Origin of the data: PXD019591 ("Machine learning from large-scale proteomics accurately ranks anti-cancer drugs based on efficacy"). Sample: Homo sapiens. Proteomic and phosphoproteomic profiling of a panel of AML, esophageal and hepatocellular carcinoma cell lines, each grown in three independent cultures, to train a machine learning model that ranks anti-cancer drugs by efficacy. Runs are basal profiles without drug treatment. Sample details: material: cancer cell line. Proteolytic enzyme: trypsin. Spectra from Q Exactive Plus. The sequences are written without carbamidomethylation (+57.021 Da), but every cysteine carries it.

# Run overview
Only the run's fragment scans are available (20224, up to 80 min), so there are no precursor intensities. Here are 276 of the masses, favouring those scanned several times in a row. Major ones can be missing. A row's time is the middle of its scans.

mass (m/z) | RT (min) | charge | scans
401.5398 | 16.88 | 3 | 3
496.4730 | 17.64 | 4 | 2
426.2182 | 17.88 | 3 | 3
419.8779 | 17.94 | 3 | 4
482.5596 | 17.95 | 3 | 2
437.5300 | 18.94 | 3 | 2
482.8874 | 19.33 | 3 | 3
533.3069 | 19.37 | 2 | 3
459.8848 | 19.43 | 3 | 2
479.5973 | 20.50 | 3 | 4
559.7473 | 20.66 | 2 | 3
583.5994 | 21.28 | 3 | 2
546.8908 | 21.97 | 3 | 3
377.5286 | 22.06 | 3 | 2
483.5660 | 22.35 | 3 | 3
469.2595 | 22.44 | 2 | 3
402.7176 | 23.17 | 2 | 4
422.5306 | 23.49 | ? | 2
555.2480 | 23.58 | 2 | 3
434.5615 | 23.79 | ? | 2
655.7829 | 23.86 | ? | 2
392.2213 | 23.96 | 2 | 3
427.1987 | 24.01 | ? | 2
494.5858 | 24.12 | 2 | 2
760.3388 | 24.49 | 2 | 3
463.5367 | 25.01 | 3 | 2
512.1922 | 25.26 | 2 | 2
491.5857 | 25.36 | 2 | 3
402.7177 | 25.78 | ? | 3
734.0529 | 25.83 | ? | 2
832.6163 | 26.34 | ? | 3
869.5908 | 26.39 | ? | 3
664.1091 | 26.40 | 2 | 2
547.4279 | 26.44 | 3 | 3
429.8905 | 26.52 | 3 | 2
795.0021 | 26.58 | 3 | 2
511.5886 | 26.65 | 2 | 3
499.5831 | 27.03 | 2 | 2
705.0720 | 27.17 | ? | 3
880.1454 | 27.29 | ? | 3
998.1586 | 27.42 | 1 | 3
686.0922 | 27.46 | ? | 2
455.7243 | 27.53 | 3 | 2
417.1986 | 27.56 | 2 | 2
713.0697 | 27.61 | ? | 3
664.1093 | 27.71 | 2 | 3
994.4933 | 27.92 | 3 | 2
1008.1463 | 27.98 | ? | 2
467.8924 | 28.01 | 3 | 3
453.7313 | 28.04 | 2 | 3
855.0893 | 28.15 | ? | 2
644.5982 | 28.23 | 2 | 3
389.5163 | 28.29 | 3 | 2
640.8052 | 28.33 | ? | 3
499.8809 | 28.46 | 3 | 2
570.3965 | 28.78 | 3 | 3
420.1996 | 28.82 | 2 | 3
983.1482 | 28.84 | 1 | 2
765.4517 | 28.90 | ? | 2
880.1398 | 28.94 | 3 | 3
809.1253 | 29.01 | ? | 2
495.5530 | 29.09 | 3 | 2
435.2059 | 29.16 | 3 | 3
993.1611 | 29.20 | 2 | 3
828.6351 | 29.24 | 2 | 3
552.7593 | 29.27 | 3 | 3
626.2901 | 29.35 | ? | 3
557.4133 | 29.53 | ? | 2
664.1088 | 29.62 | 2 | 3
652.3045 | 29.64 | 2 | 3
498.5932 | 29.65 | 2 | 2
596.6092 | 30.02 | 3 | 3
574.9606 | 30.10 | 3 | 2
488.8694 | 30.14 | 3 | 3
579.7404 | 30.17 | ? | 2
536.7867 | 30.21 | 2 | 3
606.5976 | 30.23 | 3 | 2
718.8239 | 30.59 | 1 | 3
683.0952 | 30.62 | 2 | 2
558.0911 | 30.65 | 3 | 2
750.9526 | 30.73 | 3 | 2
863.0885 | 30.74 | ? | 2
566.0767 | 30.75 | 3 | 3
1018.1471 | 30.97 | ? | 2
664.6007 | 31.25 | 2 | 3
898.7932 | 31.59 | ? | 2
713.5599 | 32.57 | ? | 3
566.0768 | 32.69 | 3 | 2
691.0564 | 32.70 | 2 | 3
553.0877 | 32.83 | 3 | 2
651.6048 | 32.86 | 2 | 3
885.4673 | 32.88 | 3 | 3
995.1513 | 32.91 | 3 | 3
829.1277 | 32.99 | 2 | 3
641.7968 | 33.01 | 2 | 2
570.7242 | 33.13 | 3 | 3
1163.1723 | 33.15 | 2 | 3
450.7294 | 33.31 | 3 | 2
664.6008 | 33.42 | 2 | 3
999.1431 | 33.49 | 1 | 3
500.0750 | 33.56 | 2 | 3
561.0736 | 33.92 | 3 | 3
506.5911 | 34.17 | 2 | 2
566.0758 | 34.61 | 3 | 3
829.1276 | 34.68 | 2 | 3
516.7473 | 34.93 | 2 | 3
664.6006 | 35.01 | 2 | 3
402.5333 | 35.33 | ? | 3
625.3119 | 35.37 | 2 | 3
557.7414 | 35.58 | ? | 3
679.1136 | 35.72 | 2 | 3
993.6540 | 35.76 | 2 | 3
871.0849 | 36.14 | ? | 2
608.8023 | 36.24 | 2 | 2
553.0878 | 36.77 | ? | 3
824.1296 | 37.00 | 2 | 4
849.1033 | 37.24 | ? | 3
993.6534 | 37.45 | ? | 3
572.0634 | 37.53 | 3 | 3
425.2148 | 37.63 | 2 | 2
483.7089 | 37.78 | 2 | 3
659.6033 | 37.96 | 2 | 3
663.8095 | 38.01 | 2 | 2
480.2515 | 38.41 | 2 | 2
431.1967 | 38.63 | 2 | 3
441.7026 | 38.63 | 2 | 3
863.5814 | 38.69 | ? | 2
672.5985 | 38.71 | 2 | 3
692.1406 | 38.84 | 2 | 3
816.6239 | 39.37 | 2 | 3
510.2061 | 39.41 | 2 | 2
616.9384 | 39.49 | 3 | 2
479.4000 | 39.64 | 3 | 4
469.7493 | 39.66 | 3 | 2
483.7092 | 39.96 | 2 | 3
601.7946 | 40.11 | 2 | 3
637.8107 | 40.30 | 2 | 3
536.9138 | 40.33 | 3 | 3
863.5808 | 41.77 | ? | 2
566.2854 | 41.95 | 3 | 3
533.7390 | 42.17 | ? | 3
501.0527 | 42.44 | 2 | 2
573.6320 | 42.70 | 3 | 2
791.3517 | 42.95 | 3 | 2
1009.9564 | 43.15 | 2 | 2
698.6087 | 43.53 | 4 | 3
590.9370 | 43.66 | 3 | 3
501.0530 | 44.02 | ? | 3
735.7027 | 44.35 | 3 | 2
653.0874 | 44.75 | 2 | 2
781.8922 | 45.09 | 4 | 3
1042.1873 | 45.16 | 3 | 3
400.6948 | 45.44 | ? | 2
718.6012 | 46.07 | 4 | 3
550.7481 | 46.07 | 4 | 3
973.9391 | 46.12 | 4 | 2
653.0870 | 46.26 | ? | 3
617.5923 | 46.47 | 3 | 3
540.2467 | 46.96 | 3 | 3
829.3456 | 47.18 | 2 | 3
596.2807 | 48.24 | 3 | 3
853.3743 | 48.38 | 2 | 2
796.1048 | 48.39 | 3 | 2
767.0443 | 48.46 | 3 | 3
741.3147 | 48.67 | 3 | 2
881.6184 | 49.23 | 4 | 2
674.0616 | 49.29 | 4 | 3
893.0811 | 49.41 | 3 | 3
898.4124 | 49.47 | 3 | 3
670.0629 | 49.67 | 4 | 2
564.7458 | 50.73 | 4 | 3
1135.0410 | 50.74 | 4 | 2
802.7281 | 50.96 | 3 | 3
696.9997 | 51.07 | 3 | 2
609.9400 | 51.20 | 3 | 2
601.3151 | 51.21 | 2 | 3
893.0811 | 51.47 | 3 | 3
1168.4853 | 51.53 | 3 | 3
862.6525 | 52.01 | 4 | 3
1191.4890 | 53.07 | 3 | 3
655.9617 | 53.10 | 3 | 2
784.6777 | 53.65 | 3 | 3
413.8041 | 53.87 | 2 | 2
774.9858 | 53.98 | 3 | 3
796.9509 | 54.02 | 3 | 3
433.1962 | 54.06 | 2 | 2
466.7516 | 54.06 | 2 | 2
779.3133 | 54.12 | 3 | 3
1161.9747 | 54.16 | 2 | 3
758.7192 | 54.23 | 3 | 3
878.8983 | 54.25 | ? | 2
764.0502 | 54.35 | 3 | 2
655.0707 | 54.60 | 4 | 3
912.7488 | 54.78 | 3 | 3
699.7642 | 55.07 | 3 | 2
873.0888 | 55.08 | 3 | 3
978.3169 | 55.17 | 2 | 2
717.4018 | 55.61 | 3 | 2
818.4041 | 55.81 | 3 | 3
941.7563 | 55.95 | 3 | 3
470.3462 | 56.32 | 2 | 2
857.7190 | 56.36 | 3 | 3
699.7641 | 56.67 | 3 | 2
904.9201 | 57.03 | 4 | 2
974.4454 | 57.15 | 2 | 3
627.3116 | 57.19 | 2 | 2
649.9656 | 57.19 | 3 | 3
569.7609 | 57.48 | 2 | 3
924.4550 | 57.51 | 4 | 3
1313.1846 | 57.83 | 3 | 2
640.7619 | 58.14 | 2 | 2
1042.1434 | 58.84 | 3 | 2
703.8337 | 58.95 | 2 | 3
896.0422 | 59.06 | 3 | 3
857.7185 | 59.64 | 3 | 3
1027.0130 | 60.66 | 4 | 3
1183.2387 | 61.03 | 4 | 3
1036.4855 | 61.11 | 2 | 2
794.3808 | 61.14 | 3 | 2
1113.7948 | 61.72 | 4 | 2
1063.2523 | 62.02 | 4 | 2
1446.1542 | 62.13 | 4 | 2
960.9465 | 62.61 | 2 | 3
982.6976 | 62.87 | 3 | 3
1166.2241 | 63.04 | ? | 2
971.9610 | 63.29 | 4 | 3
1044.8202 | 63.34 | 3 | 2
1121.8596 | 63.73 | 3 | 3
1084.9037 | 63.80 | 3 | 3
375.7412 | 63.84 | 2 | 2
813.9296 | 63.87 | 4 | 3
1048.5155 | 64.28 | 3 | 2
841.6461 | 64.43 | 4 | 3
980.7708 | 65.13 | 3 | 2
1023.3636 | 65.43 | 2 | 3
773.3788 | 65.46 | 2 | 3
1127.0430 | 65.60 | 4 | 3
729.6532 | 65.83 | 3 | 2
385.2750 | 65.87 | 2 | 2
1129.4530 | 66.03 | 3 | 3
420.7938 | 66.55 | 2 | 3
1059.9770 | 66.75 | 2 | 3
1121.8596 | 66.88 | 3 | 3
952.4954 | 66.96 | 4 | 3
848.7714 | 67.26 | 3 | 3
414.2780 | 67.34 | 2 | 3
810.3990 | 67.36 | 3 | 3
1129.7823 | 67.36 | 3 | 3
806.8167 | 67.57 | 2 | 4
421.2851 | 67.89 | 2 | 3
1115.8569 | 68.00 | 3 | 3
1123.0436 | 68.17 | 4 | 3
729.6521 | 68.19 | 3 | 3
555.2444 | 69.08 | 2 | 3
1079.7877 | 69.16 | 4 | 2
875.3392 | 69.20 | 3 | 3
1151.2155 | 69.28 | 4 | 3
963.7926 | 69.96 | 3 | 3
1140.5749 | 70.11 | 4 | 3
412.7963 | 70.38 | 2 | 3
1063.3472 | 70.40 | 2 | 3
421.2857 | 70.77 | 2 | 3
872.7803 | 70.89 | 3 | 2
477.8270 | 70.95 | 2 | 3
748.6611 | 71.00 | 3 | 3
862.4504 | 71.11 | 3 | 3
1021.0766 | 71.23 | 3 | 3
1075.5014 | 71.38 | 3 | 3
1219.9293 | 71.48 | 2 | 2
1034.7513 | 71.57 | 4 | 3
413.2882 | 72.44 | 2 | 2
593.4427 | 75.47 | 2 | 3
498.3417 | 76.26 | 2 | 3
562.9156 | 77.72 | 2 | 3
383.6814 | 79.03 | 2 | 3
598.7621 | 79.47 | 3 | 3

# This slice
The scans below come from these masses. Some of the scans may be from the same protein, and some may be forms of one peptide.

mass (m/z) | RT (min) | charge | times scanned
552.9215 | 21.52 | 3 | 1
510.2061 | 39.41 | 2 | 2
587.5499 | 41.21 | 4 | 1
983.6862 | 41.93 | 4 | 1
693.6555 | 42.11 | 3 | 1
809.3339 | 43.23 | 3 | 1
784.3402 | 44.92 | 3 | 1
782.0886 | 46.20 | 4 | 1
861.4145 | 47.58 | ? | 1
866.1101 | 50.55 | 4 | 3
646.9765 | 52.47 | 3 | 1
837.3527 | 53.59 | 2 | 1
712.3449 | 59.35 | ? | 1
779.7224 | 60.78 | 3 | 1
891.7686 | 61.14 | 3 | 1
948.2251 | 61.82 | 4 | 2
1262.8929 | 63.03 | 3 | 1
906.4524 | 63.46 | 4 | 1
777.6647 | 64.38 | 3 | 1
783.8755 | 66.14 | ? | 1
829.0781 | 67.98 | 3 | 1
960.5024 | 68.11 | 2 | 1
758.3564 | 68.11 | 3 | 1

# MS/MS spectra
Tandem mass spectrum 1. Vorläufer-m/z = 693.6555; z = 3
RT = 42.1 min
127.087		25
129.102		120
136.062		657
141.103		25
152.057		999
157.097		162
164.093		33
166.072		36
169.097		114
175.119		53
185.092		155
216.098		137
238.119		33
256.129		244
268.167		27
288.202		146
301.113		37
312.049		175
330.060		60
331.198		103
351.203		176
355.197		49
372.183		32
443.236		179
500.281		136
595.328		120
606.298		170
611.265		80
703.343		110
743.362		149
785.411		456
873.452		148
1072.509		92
Putative peptide: (-17.03)-QLTANTGHT(+79.97)IHVHYPGNR
Conf.: long shot
Alternatives: (-17.03)-QLTANT(+79.97)GHTIHVHYPGNR, long shot; (-17.03)-QLT(+79.97)ANTGHTIHVHYPGNR, long shot
The fragments leave the site open.
Explained peaks for the leading candidate:
- 175.119: y1
- 443.236: y4
- 606.298: y5
- 743.362: y6
- 372.183: y6(2+)

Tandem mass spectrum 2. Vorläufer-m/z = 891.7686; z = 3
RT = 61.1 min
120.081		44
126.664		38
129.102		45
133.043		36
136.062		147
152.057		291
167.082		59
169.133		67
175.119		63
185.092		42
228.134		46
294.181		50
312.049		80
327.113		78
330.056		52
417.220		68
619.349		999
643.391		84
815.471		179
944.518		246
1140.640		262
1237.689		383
Putative peptide: VQLSES(+79.97)PASLPSCPPVETALINQR
Conf.: toss-up
Alternatives: VQLSESPAS(+79.97)LPSCPPVETALINQR, long shot; VQLS(+79.97)ESPASLPSCPPVETALINQR, long shot
The fragments leave the site open.
Explained peaks for the leading candidate:
- 175.119: y1
- 417.220: y3
- 643.391: y5
- 815.471: y7
- 944.518: y8
- 1140.640: y10
- 1237.689: y11
- 619.349: y11(2+)
- 228.134: b2
- 167.082: internal PS-H2O
- 185.092: internal PS
- 294.181: internal PPV
- 133.043: imm(C(cam))

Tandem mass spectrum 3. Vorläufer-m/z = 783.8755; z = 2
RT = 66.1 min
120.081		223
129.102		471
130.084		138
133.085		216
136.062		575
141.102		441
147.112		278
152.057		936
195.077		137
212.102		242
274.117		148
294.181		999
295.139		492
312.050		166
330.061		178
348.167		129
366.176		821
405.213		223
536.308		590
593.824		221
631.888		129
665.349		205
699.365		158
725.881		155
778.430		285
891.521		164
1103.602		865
Putative peptide: APNT(+79.97)PDILEIEFK
Conf.: near certain
Alternatives: none close
Explained peaks:
- 147.112: y1
- 294.181: y2
- 536.308: y4
- 665.349: y5
- 778.430: y6
- 891.521: y7
- 1103.602: y9
- 129.102: y1-H2O
- 130.084: y1-NH3
- 405.213: y3-H2O
- 593.824: y10-H3PO4(2+)
- 699.365: y12-H3PO4(2+)
- 366.176: b4-H3PO4
- 141.102: a2
- 212.102: internal PN
- 120.081: imm(F)

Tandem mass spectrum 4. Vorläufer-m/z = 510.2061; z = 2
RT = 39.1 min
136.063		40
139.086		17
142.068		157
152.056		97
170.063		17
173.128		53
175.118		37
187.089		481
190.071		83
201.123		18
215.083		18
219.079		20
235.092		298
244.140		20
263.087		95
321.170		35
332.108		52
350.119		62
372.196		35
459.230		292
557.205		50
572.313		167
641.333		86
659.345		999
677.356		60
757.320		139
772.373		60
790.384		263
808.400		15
Putative peptide: MMSLSQS(+79.97)R
Conf.: very likely
Alternatives: none close
Explained peaks:
- 175.118: y1
- 557.205: y4
- 757.320: y6
- 263.087: b2
- 350.119: b3
- 244.140: y2-H3PO4
- 372.196: y3-H3PO4
- 459.230: y4-H3PO4
- 572.313: y5-H3PO4
- 659.345: y6-H3PO4
- 790.384: y7-H3PO4
- 332.108: b3-H2O
- 235.092: a2
- 173.128: internal SL-CO
- 201.123: internal SL
- 219.079: internal MS

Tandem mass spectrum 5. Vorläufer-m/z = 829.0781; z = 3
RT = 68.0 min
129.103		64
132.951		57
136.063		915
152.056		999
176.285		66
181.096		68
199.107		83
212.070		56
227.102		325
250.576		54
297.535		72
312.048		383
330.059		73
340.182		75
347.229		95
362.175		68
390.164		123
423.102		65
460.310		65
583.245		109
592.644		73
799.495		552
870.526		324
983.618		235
Putative peptide: GRTWTLCGT(+79.97)PEYLAPEIILSK
Conf.: likely
Alternatives: GRTWT(+79.97)LCGTPEYLAPEIILSK, long shot; GRT(+79.97)WTLCGTPEYLAPEIILSK, long shot
The fragments leave the site open.
Explained peaks for the leading candidate:
- 347.229: y3
- 460.310: y4
- 799.495: y7
- 870.526: y8
- 983.618: y9
- 129.103: y1-H2O
- 390.164: internal PEY

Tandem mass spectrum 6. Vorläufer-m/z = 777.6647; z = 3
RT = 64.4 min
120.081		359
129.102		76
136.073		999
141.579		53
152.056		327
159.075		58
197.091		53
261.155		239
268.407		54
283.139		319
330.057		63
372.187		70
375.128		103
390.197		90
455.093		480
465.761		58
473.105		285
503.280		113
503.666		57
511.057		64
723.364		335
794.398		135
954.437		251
Putative peptide: SAYPGQITS(+79.97)NMFCAGYLEGGK
Conf.: toss-up
Alternatives: SAYPGQIT(+79.97)SNMFCAGYLEGGK, long shot; SAY(+79.97)PGQITSNMFCAGYLEGGK, long shot; S(+79.97)AYPGQITSNMFCAGYLEGGK, long shot
The fragments leave the site open.
Explained peaks for the leading candidate:
- 261.155: y3
- 390.197: y4
- 503.280: y5
- 723.364: y7
- 794.398: y8
- 954.437: y9
- 159.075: b2
- 129.102: y1-H2O
- 372.187: y4-H2O
- 283.139: internal PGQ
- 120.081: imm(F)
- 136.073: imm(Y)

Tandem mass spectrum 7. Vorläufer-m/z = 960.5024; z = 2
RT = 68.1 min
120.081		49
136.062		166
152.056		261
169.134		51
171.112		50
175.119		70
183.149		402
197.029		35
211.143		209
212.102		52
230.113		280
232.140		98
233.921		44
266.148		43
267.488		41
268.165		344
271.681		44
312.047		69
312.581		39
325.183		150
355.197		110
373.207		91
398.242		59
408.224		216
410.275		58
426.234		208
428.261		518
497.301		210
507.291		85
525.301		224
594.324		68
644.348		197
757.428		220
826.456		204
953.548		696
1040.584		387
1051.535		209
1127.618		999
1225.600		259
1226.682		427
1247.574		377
Putative peptide: GLPLGSAVSSPVLFS(+79.97)PVGR
Conf.: near certain
Alternatives: none close
Explained peaks:
- 175.119: y1
- 232.140: y2
- 428.261: y4
- 1051.535: y9
- 1225.600: y11
- 171.112: b2
- 268.165: b3
- 525.301: b6
- 644.348: y6-H3PO4
- 757.428: y7-H3PO4
- 953.548: y9-H3PO4
- 1040.584: y10-H3PO4
- 1127.618: y11-H3PO4
- 1226.682: y12-H3PO4
- 826.456: y17-H3PO4(2+)
- 507.291: b6-H2O
- 183.149: internal LP-CO
- 211.143: internal LP
- 355.197: internal PLGS
- 426.234: internal PLGSA
- 120.081: imm(F)

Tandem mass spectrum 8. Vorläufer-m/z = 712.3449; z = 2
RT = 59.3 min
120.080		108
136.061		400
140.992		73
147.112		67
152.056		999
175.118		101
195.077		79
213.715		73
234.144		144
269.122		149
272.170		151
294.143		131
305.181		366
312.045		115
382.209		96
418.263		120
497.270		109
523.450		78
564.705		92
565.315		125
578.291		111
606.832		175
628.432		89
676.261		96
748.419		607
Putative peptide: (+42.01)-AT(+79.97)PGNLGSSVLASK
Conf.: near certain
Alternatives: none close
Explained peaks:
- 147.112: y1
- 234.144: y2
- 305.181: y3
- 418.263: y4
- 748.419: y8
- 565.315: y12(2+)
- 676.261: b6
- 606.832: y13-H3PO4(2+)
- 294.143: b3-H3PO4
- 578.291: b6-H3PO4
- 269.122: internal PGN
- 382.209: internal PGNL

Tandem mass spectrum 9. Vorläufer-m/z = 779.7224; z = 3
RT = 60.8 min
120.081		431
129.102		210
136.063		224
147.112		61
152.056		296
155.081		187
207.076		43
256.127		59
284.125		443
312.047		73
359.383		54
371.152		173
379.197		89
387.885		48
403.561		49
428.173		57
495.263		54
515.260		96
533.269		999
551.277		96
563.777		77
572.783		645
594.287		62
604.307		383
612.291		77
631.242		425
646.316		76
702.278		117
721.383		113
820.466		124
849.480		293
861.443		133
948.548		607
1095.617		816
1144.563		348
Putative peptide: KPPNLEGIVFPGESGLAPGS(+79.97)YK
Conf.: very likely
Alternatives: none close
Explained peaks:
- 147.112: y1
- 631.242: y5
- 702.278: y6
- 849.480: b8
- 948.548: b9
- 1095.617: b10
- 129.102: y1-H2O
- 379.197: y3-H3PO4
- 533.269: y5-H3PO4
- 604.307: y6-H3PO4
- 861.443: y9-H3PO4
- 1144.563: y12-H3PO4
- 572.783: y12-H3PO4(2+)
- 646.316: y13-H3PO4(2+)
- 155.081: internal PG
- 284.125: internal PGE
- 371.152: internal PGES
- 428.173: internal PGESG
- 551.277: internal PPNLE
- 120.081: imm(F)

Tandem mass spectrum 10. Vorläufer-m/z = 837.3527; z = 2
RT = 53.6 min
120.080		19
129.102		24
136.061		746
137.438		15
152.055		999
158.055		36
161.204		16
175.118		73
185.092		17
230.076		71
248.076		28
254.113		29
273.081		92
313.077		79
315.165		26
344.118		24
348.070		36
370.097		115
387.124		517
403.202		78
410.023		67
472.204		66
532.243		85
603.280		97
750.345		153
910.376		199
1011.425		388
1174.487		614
Putative peptide: (+43.01)-NDGGIYTCFAENNR
Conf.: very likely
Alternatives: none close
Explained peaks:
- 175.118: y1
- 403.202: y3
- 532.243: y4
- 603.280: y5
- 750.345: y6
- 910.376: y7
- 1011.425: y8
- 1174.487: y9
- 158.055: b1
- 273.081: b2
- 387.124: b4
- 313.077: b3-NH3
- 370.097: b4-NH3
- 230.076: internal DGG
- 120.080: imm(F)

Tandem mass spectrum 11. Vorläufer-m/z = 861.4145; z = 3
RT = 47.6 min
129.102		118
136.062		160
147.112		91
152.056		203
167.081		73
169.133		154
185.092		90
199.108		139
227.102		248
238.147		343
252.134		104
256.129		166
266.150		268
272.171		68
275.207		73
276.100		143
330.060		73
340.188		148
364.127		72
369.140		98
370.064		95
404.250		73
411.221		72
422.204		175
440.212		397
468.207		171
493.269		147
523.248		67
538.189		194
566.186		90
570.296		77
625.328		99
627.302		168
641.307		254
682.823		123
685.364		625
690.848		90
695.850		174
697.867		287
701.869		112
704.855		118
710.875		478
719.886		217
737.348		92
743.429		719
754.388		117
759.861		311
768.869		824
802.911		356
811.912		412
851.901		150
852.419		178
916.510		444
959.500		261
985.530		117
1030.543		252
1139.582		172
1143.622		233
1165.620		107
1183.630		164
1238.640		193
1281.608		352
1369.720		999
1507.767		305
Putative peptide: GPPGS(+79.97)PGLQGFPGITPPSNISGAPGDK
Conf.: toss-up
Alternatives: none close
Explained peaks:
- 147.112: y1
- 1139.582: y12
- 570.296: y12(2+)
- 1507.767: y16
- 754.388: y16(2+)
- 252.134: b3
- 129.102: y1-H2O

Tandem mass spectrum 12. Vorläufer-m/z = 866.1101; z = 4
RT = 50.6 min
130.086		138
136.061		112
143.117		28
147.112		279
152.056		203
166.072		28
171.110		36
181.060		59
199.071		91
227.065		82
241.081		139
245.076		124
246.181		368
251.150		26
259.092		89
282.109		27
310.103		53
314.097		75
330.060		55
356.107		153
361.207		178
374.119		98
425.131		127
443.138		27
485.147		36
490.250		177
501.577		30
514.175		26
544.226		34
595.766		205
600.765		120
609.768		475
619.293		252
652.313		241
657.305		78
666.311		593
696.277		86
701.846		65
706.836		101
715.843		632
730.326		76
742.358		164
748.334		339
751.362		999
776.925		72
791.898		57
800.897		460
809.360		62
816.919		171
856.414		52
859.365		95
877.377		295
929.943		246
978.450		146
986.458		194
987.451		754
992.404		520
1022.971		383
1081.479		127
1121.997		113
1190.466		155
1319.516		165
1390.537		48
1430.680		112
Putative peptide: no peptide assigned

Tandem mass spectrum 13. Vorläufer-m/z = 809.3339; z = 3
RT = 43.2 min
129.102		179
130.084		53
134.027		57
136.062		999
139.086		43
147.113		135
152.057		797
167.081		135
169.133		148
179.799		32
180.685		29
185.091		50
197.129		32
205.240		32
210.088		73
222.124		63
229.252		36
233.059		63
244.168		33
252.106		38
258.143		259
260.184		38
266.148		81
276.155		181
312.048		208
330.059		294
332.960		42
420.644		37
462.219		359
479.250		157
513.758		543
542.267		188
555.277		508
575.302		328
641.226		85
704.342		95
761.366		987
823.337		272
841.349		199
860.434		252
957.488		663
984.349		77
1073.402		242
Putative peptide: no reliable match

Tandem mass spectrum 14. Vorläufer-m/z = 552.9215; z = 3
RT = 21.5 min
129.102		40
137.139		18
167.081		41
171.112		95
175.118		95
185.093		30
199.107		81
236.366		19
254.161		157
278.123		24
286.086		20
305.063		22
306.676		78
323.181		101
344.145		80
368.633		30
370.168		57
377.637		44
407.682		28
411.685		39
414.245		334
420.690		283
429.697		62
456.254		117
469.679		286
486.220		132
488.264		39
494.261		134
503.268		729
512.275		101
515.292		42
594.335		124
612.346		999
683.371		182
Putative peptide: S(+79.97)HHAASTTTAPTPAAR
Conf.: very likely
Alternatives: none close
Explained peaks:
- 175.118: y1
- 414.245: y4
- 515.292: y5
- 612.346: y6
- 306.676: y6(2+)
- 305.063: b2
- 594.335: y6-H2O
- 344.145: b3-H3PO4
- 486.220: b5-H3PO4
- 377.637: b7-H2O(2+)
- 171.112: internal PT-CO
- 199.107: internal PT

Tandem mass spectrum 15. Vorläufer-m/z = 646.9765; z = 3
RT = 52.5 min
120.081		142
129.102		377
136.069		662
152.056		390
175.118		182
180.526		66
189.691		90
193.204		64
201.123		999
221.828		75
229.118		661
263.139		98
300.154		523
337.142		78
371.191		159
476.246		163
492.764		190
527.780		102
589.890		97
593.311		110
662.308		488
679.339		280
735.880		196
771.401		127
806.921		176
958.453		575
Putative peptide: DLAALGDKVNS(+79.97)LGETAER
Conf.: near certain
Alternatives: none close
Explained peaks:
- 175.118: y1
- 476.246: y4
- 662.308: y6
- 229.118: b2
- 300.154: b3
- 371.191: b4
- 958.453: y9-H3PO4
- 593.311: y11-H3PO4(2+)
- 679.339: y13-H3PO4(2+)
- 735.880: y14-H3PO4(2+)
- 771.401: y15-H3PO4(2+)
- 806.921: y16-H3PO4(2+)
- 201.123: a2

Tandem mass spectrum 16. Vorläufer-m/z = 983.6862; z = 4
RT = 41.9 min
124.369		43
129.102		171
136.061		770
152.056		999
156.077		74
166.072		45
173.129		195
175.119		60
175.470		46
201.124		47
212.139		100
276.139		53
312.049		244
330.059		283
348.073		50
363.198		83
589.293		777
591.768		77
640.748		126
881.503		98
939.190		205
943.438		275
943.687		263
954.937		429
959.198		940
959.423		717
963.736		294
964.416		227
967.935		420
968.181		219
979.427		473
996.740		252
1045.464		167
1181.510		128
Putative peptide: KM(+15.99)ELSLNIPVNHGPQEESCGSSQLHENSGS(+79.97)PETSR
Conf.: toss-up
Alternatives: KM(+15.99)ELSLNIPVNHGPQEESCGSSQLHENS(+79.97)GSPETSR, long shot
The fragments leave the site open.
Explained peaks for the leading candidate:
- 175.119: y1
- 363.198: y3
- 589.293: y5
- 640.748: y11(2+)
- 276.139: b2
- 212.139: b2-CH4SO
- 881.503: b8-CH4SO
- 959.198: precursor-H3PO4(4+)
- 979.427: precursor-NH3(4+)

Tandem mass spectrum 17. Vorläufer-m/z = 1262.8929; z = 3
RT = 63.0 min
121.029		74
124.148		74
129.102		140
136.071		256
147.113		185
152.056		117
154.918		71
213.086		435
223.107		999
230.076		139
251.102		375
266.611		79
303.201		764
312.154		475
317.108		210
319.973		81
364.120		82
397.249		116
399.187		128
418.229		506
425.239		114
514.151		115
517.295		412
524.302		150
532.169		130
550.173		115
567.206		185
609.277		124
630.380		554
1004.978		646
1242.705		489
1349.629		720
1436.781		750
Putative peptide: SYNDSPDVIVEAQFDGS(+79.97)DSEDGHGITQNVLVDGVK
Conf.: toss-up
Alternatives: SYNDSPDVIVEAQFDGSDS(+79.97)EDGHGITQNVLVDGVK, toss-up
The fragments leave the site open.
Explained peaks for the leading candidate:
- 147.113: y1
- 303.201: y3
- 418.229: y4
- 517.295: y5
- 630.380: y6
- 1242.705: y12
- 1436.781: y14
- 251.102: b2
- 567.206: b5
- 129.102: y1-H2O
- 1004.978: y20-H3PO4(2+)
- 1349.629: y26-H3PO4(2+)
- 550.173: b5-NH3
- 223.107: a2
- 213.086: internal PD
- 230.076: internal ND
- 312.154: internal PDV
- 317.108: internal NDS
- 399.187: internal SPDV
- 425.239: internal PDVI

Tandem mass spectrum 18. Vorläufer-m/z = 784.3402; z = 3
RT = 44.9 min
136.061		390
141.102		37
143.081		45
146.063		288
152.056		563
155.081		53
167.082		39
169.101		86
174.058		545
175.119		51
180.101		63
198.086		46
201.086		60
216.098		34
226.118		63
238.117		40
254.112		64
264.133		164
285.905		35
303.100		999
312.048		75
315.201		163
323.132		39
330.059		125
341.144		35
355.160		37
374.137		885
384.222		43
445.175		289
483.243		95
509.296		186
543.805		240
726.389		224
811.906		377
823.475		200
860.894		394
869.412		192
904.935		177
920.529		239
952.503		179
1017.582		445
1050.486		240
Putative peptide: (+42.01)-MEAAADGPAETQSPVEKDS(+79.97)PAK
Conf.: very likely
Alternatives: none close
Explained peaks:
- 315.201: y3
- 1050.486: y9
- 860.894: y16(2+)
- 174.058: b1
- 303.100: b2
- 374.137: b3
- 445.175: b4
- 384.222: y4-H3PO4
- 952.503: y9-H3PO4
- 811.906: y16-H3PO4(2+)
- 869.412: y17-H3PO4(2+)
- 904.935: y18-H3PO4(2+)
- 146.063: a1
- 143.081: internal AA
- 155.081: internal GP
- 198.086: internal QS-H2O
- 201.086: internal EA
- 216.098: internal QS
- 226.118: internal GPA
- 341.144: internal ADGP
- 355.160: internal GPAE

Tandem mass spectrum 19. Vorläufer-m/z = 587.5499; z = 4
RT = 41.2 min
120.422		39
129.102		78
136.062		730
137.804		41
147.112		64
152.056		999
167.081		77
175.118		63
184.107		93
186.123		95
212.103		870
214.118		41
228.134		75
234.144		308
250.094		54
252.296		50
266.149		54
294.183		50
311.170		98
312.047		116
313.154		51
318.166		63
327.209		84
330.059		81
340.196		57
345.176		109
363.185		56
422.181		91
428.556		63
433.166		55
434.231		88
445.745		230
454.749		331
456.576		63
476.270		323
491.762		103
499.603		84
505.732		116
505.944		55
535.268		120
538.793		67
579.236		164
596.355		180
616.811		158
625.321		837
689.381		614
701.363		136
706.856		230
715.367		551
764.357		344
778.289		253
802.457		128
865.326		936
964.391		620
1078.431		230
Putative peptide: GRLPNNSSRPST(+79.97)PTINVLESK
Conf.: toss-up
Alternatives: GRLPNNSSRPS(+79.97)TPTINVLESK, long shot; GRLPNNS(+79.97)SRPSTPTINVLESK, long shot; GRLPNNSS(+79.97)RPSTPTINVLESK, long shot
The fragments leave the site open.
Explained peaks for the leading candidate:
- 147.112: y1
- 234.144: y2
- 363.185: y3
- 476.270: y4
- 689.381: y6
- 802.457: y7
- 327.209: b3
- 491.762: b9(2+)
- 129.102: y1-H2O
- 345.176: y3-H2O
- 318.166: b6-NH3(2+)
- 625.321: b12-H3PO4(2+)
- 764.357: b14-H2O(2+)

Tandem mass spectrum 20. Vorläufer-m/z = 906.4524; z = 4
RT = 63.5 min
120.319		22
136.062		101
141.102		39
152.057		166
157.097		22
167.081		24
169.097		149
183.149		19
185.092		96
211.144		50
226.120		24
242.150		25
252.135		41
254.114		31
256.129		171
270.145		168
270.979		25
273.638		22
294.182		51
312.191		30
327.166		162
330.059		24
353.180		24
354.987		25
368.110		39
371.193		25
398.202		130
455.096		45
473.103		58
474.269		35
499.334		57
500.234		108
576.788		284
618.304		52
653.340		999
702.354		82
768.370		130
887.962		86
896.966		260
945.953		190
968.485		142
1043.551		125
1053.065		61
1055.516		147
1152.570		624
Putative peptide: ESQLAHIKDEPPPLS(+79.97)PAPLTPATPSSLDPFFSR
Conf.: toss-up
Alternatives: ES(+79.97)QLAHIKDEPPPLSPAPLTPATPSSLDPFFSR, long shot
The fragments leave the site open.
Explained peaks for the leading candidate:
- 653.340: y5
- 768.370: y6
- 968.485: y8
- 1055.516: y9
- 1152.570: y10
- 576.788: y10(2+)
- 945.953: b17(2+)
- 618.304: y11-H2O(2+)
- 702.354: y13-H2O(2+)
- 896.966: b17-H3PO4(2+)
- 141.102: internal PA-CO
- 157.097: internal PS-CO
- 167.081: internal PS-H2O
- 169.097: internal PA
- 183.149: internal PL-CO
- 185.092: internal PS
- 211.144: internal PL
- 242.150: internal QL
- 252.135: internal TPA-H2O
- 270.145: internal TPA
- 294.182: internal PLT-H2O
- 312.191: internal PLT
- 371.193: internal TPAT
- 500.234: internal PSSLD

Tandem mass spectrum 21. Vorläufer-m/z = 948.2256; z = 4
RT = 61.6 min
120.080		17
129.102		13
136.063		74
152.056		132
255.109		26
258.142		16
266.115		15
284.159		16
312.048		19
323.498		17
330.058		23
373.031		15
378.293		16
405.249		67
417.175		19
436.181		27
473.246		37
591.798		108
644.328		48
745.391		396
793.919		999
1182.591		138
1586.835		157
Putative peptide: GSQPPSTLAAELSTS(+79.97)PAVQSTLPPPLPVATQHICEK
Conf.: long shot
Alternatives: GSQPPSTLAAELSTSPAVQS(+79.97)TLPPPLPVATQHICEK, long shot; GSQPPSTLAAELS(+79.97)TSPAVQSTLPPPLPVATQHICEK, long shot; GSQPPS(+79.97)TLAAELSTSPAVQSTLPPPLPVATQHICEK, long shot
The fragments leave the site open.
Explained peaks for the leading candidate:
- 436.181: y3
- 1182.591: y10
- 591.798: y10(2+)
- 745.391: y13(2+)
- 1586.835: y14
- 793.919: y14(2+)
- 129.102: y1-H2O
- 258.142: y2-H2O
- 255.109: b3-H2O
- 405.249: internal LPPP

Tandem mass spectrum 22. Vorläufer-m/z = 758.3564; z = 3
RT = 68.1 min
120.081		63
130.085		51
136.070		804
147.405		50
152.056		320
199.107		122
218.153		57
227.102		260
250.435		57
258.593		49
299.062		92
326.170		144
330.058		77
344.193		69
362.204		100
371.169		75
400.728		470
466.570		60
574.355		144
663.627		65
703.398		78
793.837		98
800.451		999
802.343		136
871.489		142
Putative peptide: TWTLCGT(+79.97)PEYLAPEVIQSK
Conf.: long shot
Alternatives: T(+79.97)WTLCGTPEYLAPEVIQSK, long shot; TWT(+79.97)LCGTPEYLAPEVIQSK, long shot; TWTLCGTPEY(+79.97)LAPEVIQSK, long shot
The fragments leave the site open.
Explained peaks for the leading candidate:
- 362.204: y3
- 574.355: y5
- 703.398: y6
- 800.451: y7
- 400.728: y7(2+)
- 871.489: y8
- 130.085: y1-NH3
- 344.193: y3-H2O
- 371.169: b3-H2O
- 199.107: internal PE-CO
- 227.102: internal PE
- 326.170: internal PEV

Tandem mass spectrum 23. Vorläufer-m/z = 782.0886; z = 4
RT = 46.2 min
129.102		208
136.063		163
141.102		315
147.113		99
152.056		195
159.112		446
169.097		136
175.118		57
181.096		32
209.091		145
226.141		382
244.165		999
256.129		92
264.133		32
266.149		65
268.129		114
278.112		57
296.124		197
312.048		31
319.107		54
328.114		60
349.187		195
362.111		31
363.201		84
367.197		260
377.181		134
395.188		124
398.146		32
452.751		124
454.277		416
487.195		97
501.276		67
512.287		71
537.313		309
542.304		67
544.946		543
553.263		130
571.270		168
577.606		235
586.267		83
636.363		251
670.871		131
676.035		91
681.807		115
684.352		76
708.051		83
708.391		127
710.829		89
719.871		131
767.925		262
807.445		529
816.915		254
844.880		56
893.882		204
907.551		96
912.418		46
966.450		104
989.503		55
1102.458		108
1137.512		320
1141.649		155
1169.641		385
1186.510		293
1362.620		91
Putative peptide: EPSVPASCAVSATYERS(+79.97)PS(+79.97)PAHLPDDPK
Conf.: long shot
Alternatives: EPS(+79.97)VPASCAVSATYERSPS(+79.97)PAHLPDDPK, long shot; EPS(+79.97)VPASCAVSATYERS(+79.97)PSPAHLPDDPK, long shot
The fragments leave the site open.
Explained peaks for the leading candidate:
- 147.113: y1
- 244.165: y2
- 571.270: y5
- 684.352: y6
- 989.503: y9
- 129.102: y1-H2O
- 553.263: y5-H2O
- 209.091: b2-H2O
- 296.124: b3-H2O
- 395.188: b4-H2O
- 844.880: b16-NH3(2+)

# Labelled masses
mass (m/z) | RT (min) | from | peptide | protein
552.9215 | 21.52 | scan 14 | S(+79.97)HHAASTTTAPTPAAR | HUWE1
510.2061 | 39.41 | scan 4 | MMSLSQS(+79.97)R | RIPK2
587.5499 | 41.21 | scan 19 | GRLPNNSSRPST(+79.97)PTINVLESK (site uncertain) | EZH2
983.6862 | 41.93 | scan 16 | KM(+15.99)ELSLNIPVNHGPQEESCGSSQLHENSGS(+79.97)PETSR (uncertain) | RIPK2, if the peptide is right
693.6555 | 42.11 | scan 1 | (-17.03)-QLTANTGHT(+79.97)IHVHYPGNR (only a guess) | HUWE1, if the peptide is right
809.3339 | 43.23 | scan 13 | unlabelled | -
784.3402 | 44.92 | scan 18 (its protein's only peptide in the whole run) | (+42.01)-MEAAADGPAETQSPVEKDS(+79.97)PAK | TGIF2LX (or a close relative) (rests on one peptide)
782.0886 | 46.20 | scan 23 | EPSVPASCAVSATYERS(+79.97)PS(+79.97)PAHLPDDPK (only a guess) | LARP4B, if the peptide is right
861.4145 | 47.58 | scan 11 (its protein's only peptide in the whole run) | GPPGS(+79.97)PGLQGFPGITPPSNISGAPGDK (uncertain) | COL4A2, if the peptide is right (rests on one peptide)
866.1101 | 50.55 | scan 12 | unlabelled | -
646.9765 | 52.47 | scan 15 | DLAALGDKVNS(+79.97)LGETAER | SPTAN1
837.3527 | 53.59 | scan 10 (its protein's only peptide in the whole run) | (+43.01)-NDGGIYTCFAENNR | CNTN1 (rests on one peptide)
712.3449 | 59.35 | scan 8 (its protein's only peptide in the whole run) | (+42.01)-AT(+79.97)PGNLGSSVLASK | PIP4K2A (rests on one peptide)
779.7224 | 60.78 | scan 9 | KPPNLEGIVFPGESGLAPGS(+79.97)YK | UNK
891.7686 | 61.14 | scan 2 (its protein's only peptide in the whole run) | VQLSES(+79.97)PASLPSCPPVETALINQR (site uncertain) | ATG2A (rests on one peptide)
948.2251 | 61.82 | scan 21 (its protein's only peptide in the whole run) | GSQPPSTLAAELSTS(+79.97)PAVQSTLPPPLPVATQHICEK (only a guess) | RNF25, if the peptide is right (rests on one peptide)
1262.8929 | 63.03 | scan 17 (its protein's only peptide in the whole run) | SYNDSPDVIVEAQFDGS(+79.97)DSEDGHGITQNVLVDGVK (site uncertain) | DIS3L2 (rests on one peptide)
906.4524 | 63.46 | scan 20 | ESQLAHIKDEPPPLS(+79.97)PAPLTPATPSSLDPFFSR (only a guess) | HUWE1, if the peptide is right
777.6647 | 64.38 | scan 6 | SAYPGQITS(+79.97)NMFCAGYLEGGK (site uncertain) | PRSS1 of Bos taurus, a contaminant
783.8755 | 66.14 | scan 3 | APNT(+79.97)PDILEIEFK | ASS1
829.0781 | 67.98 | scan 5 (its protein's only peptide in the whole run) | GRTWTLCGT(+79.97)PEYLAPEIILSK (site uncertain) | PRKACA (or a close relative) (rests on one peptide)
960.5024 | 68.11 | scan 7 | GLPLGSAVSSPVLFS(+79.97)PVGR | NUP133
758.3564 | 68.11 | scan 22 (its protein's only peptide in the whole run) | TWTLCGT(+79.97)PEYLAPEVIQSK (site uncertain) | PRKX (or a close relative) (rests on one peptide)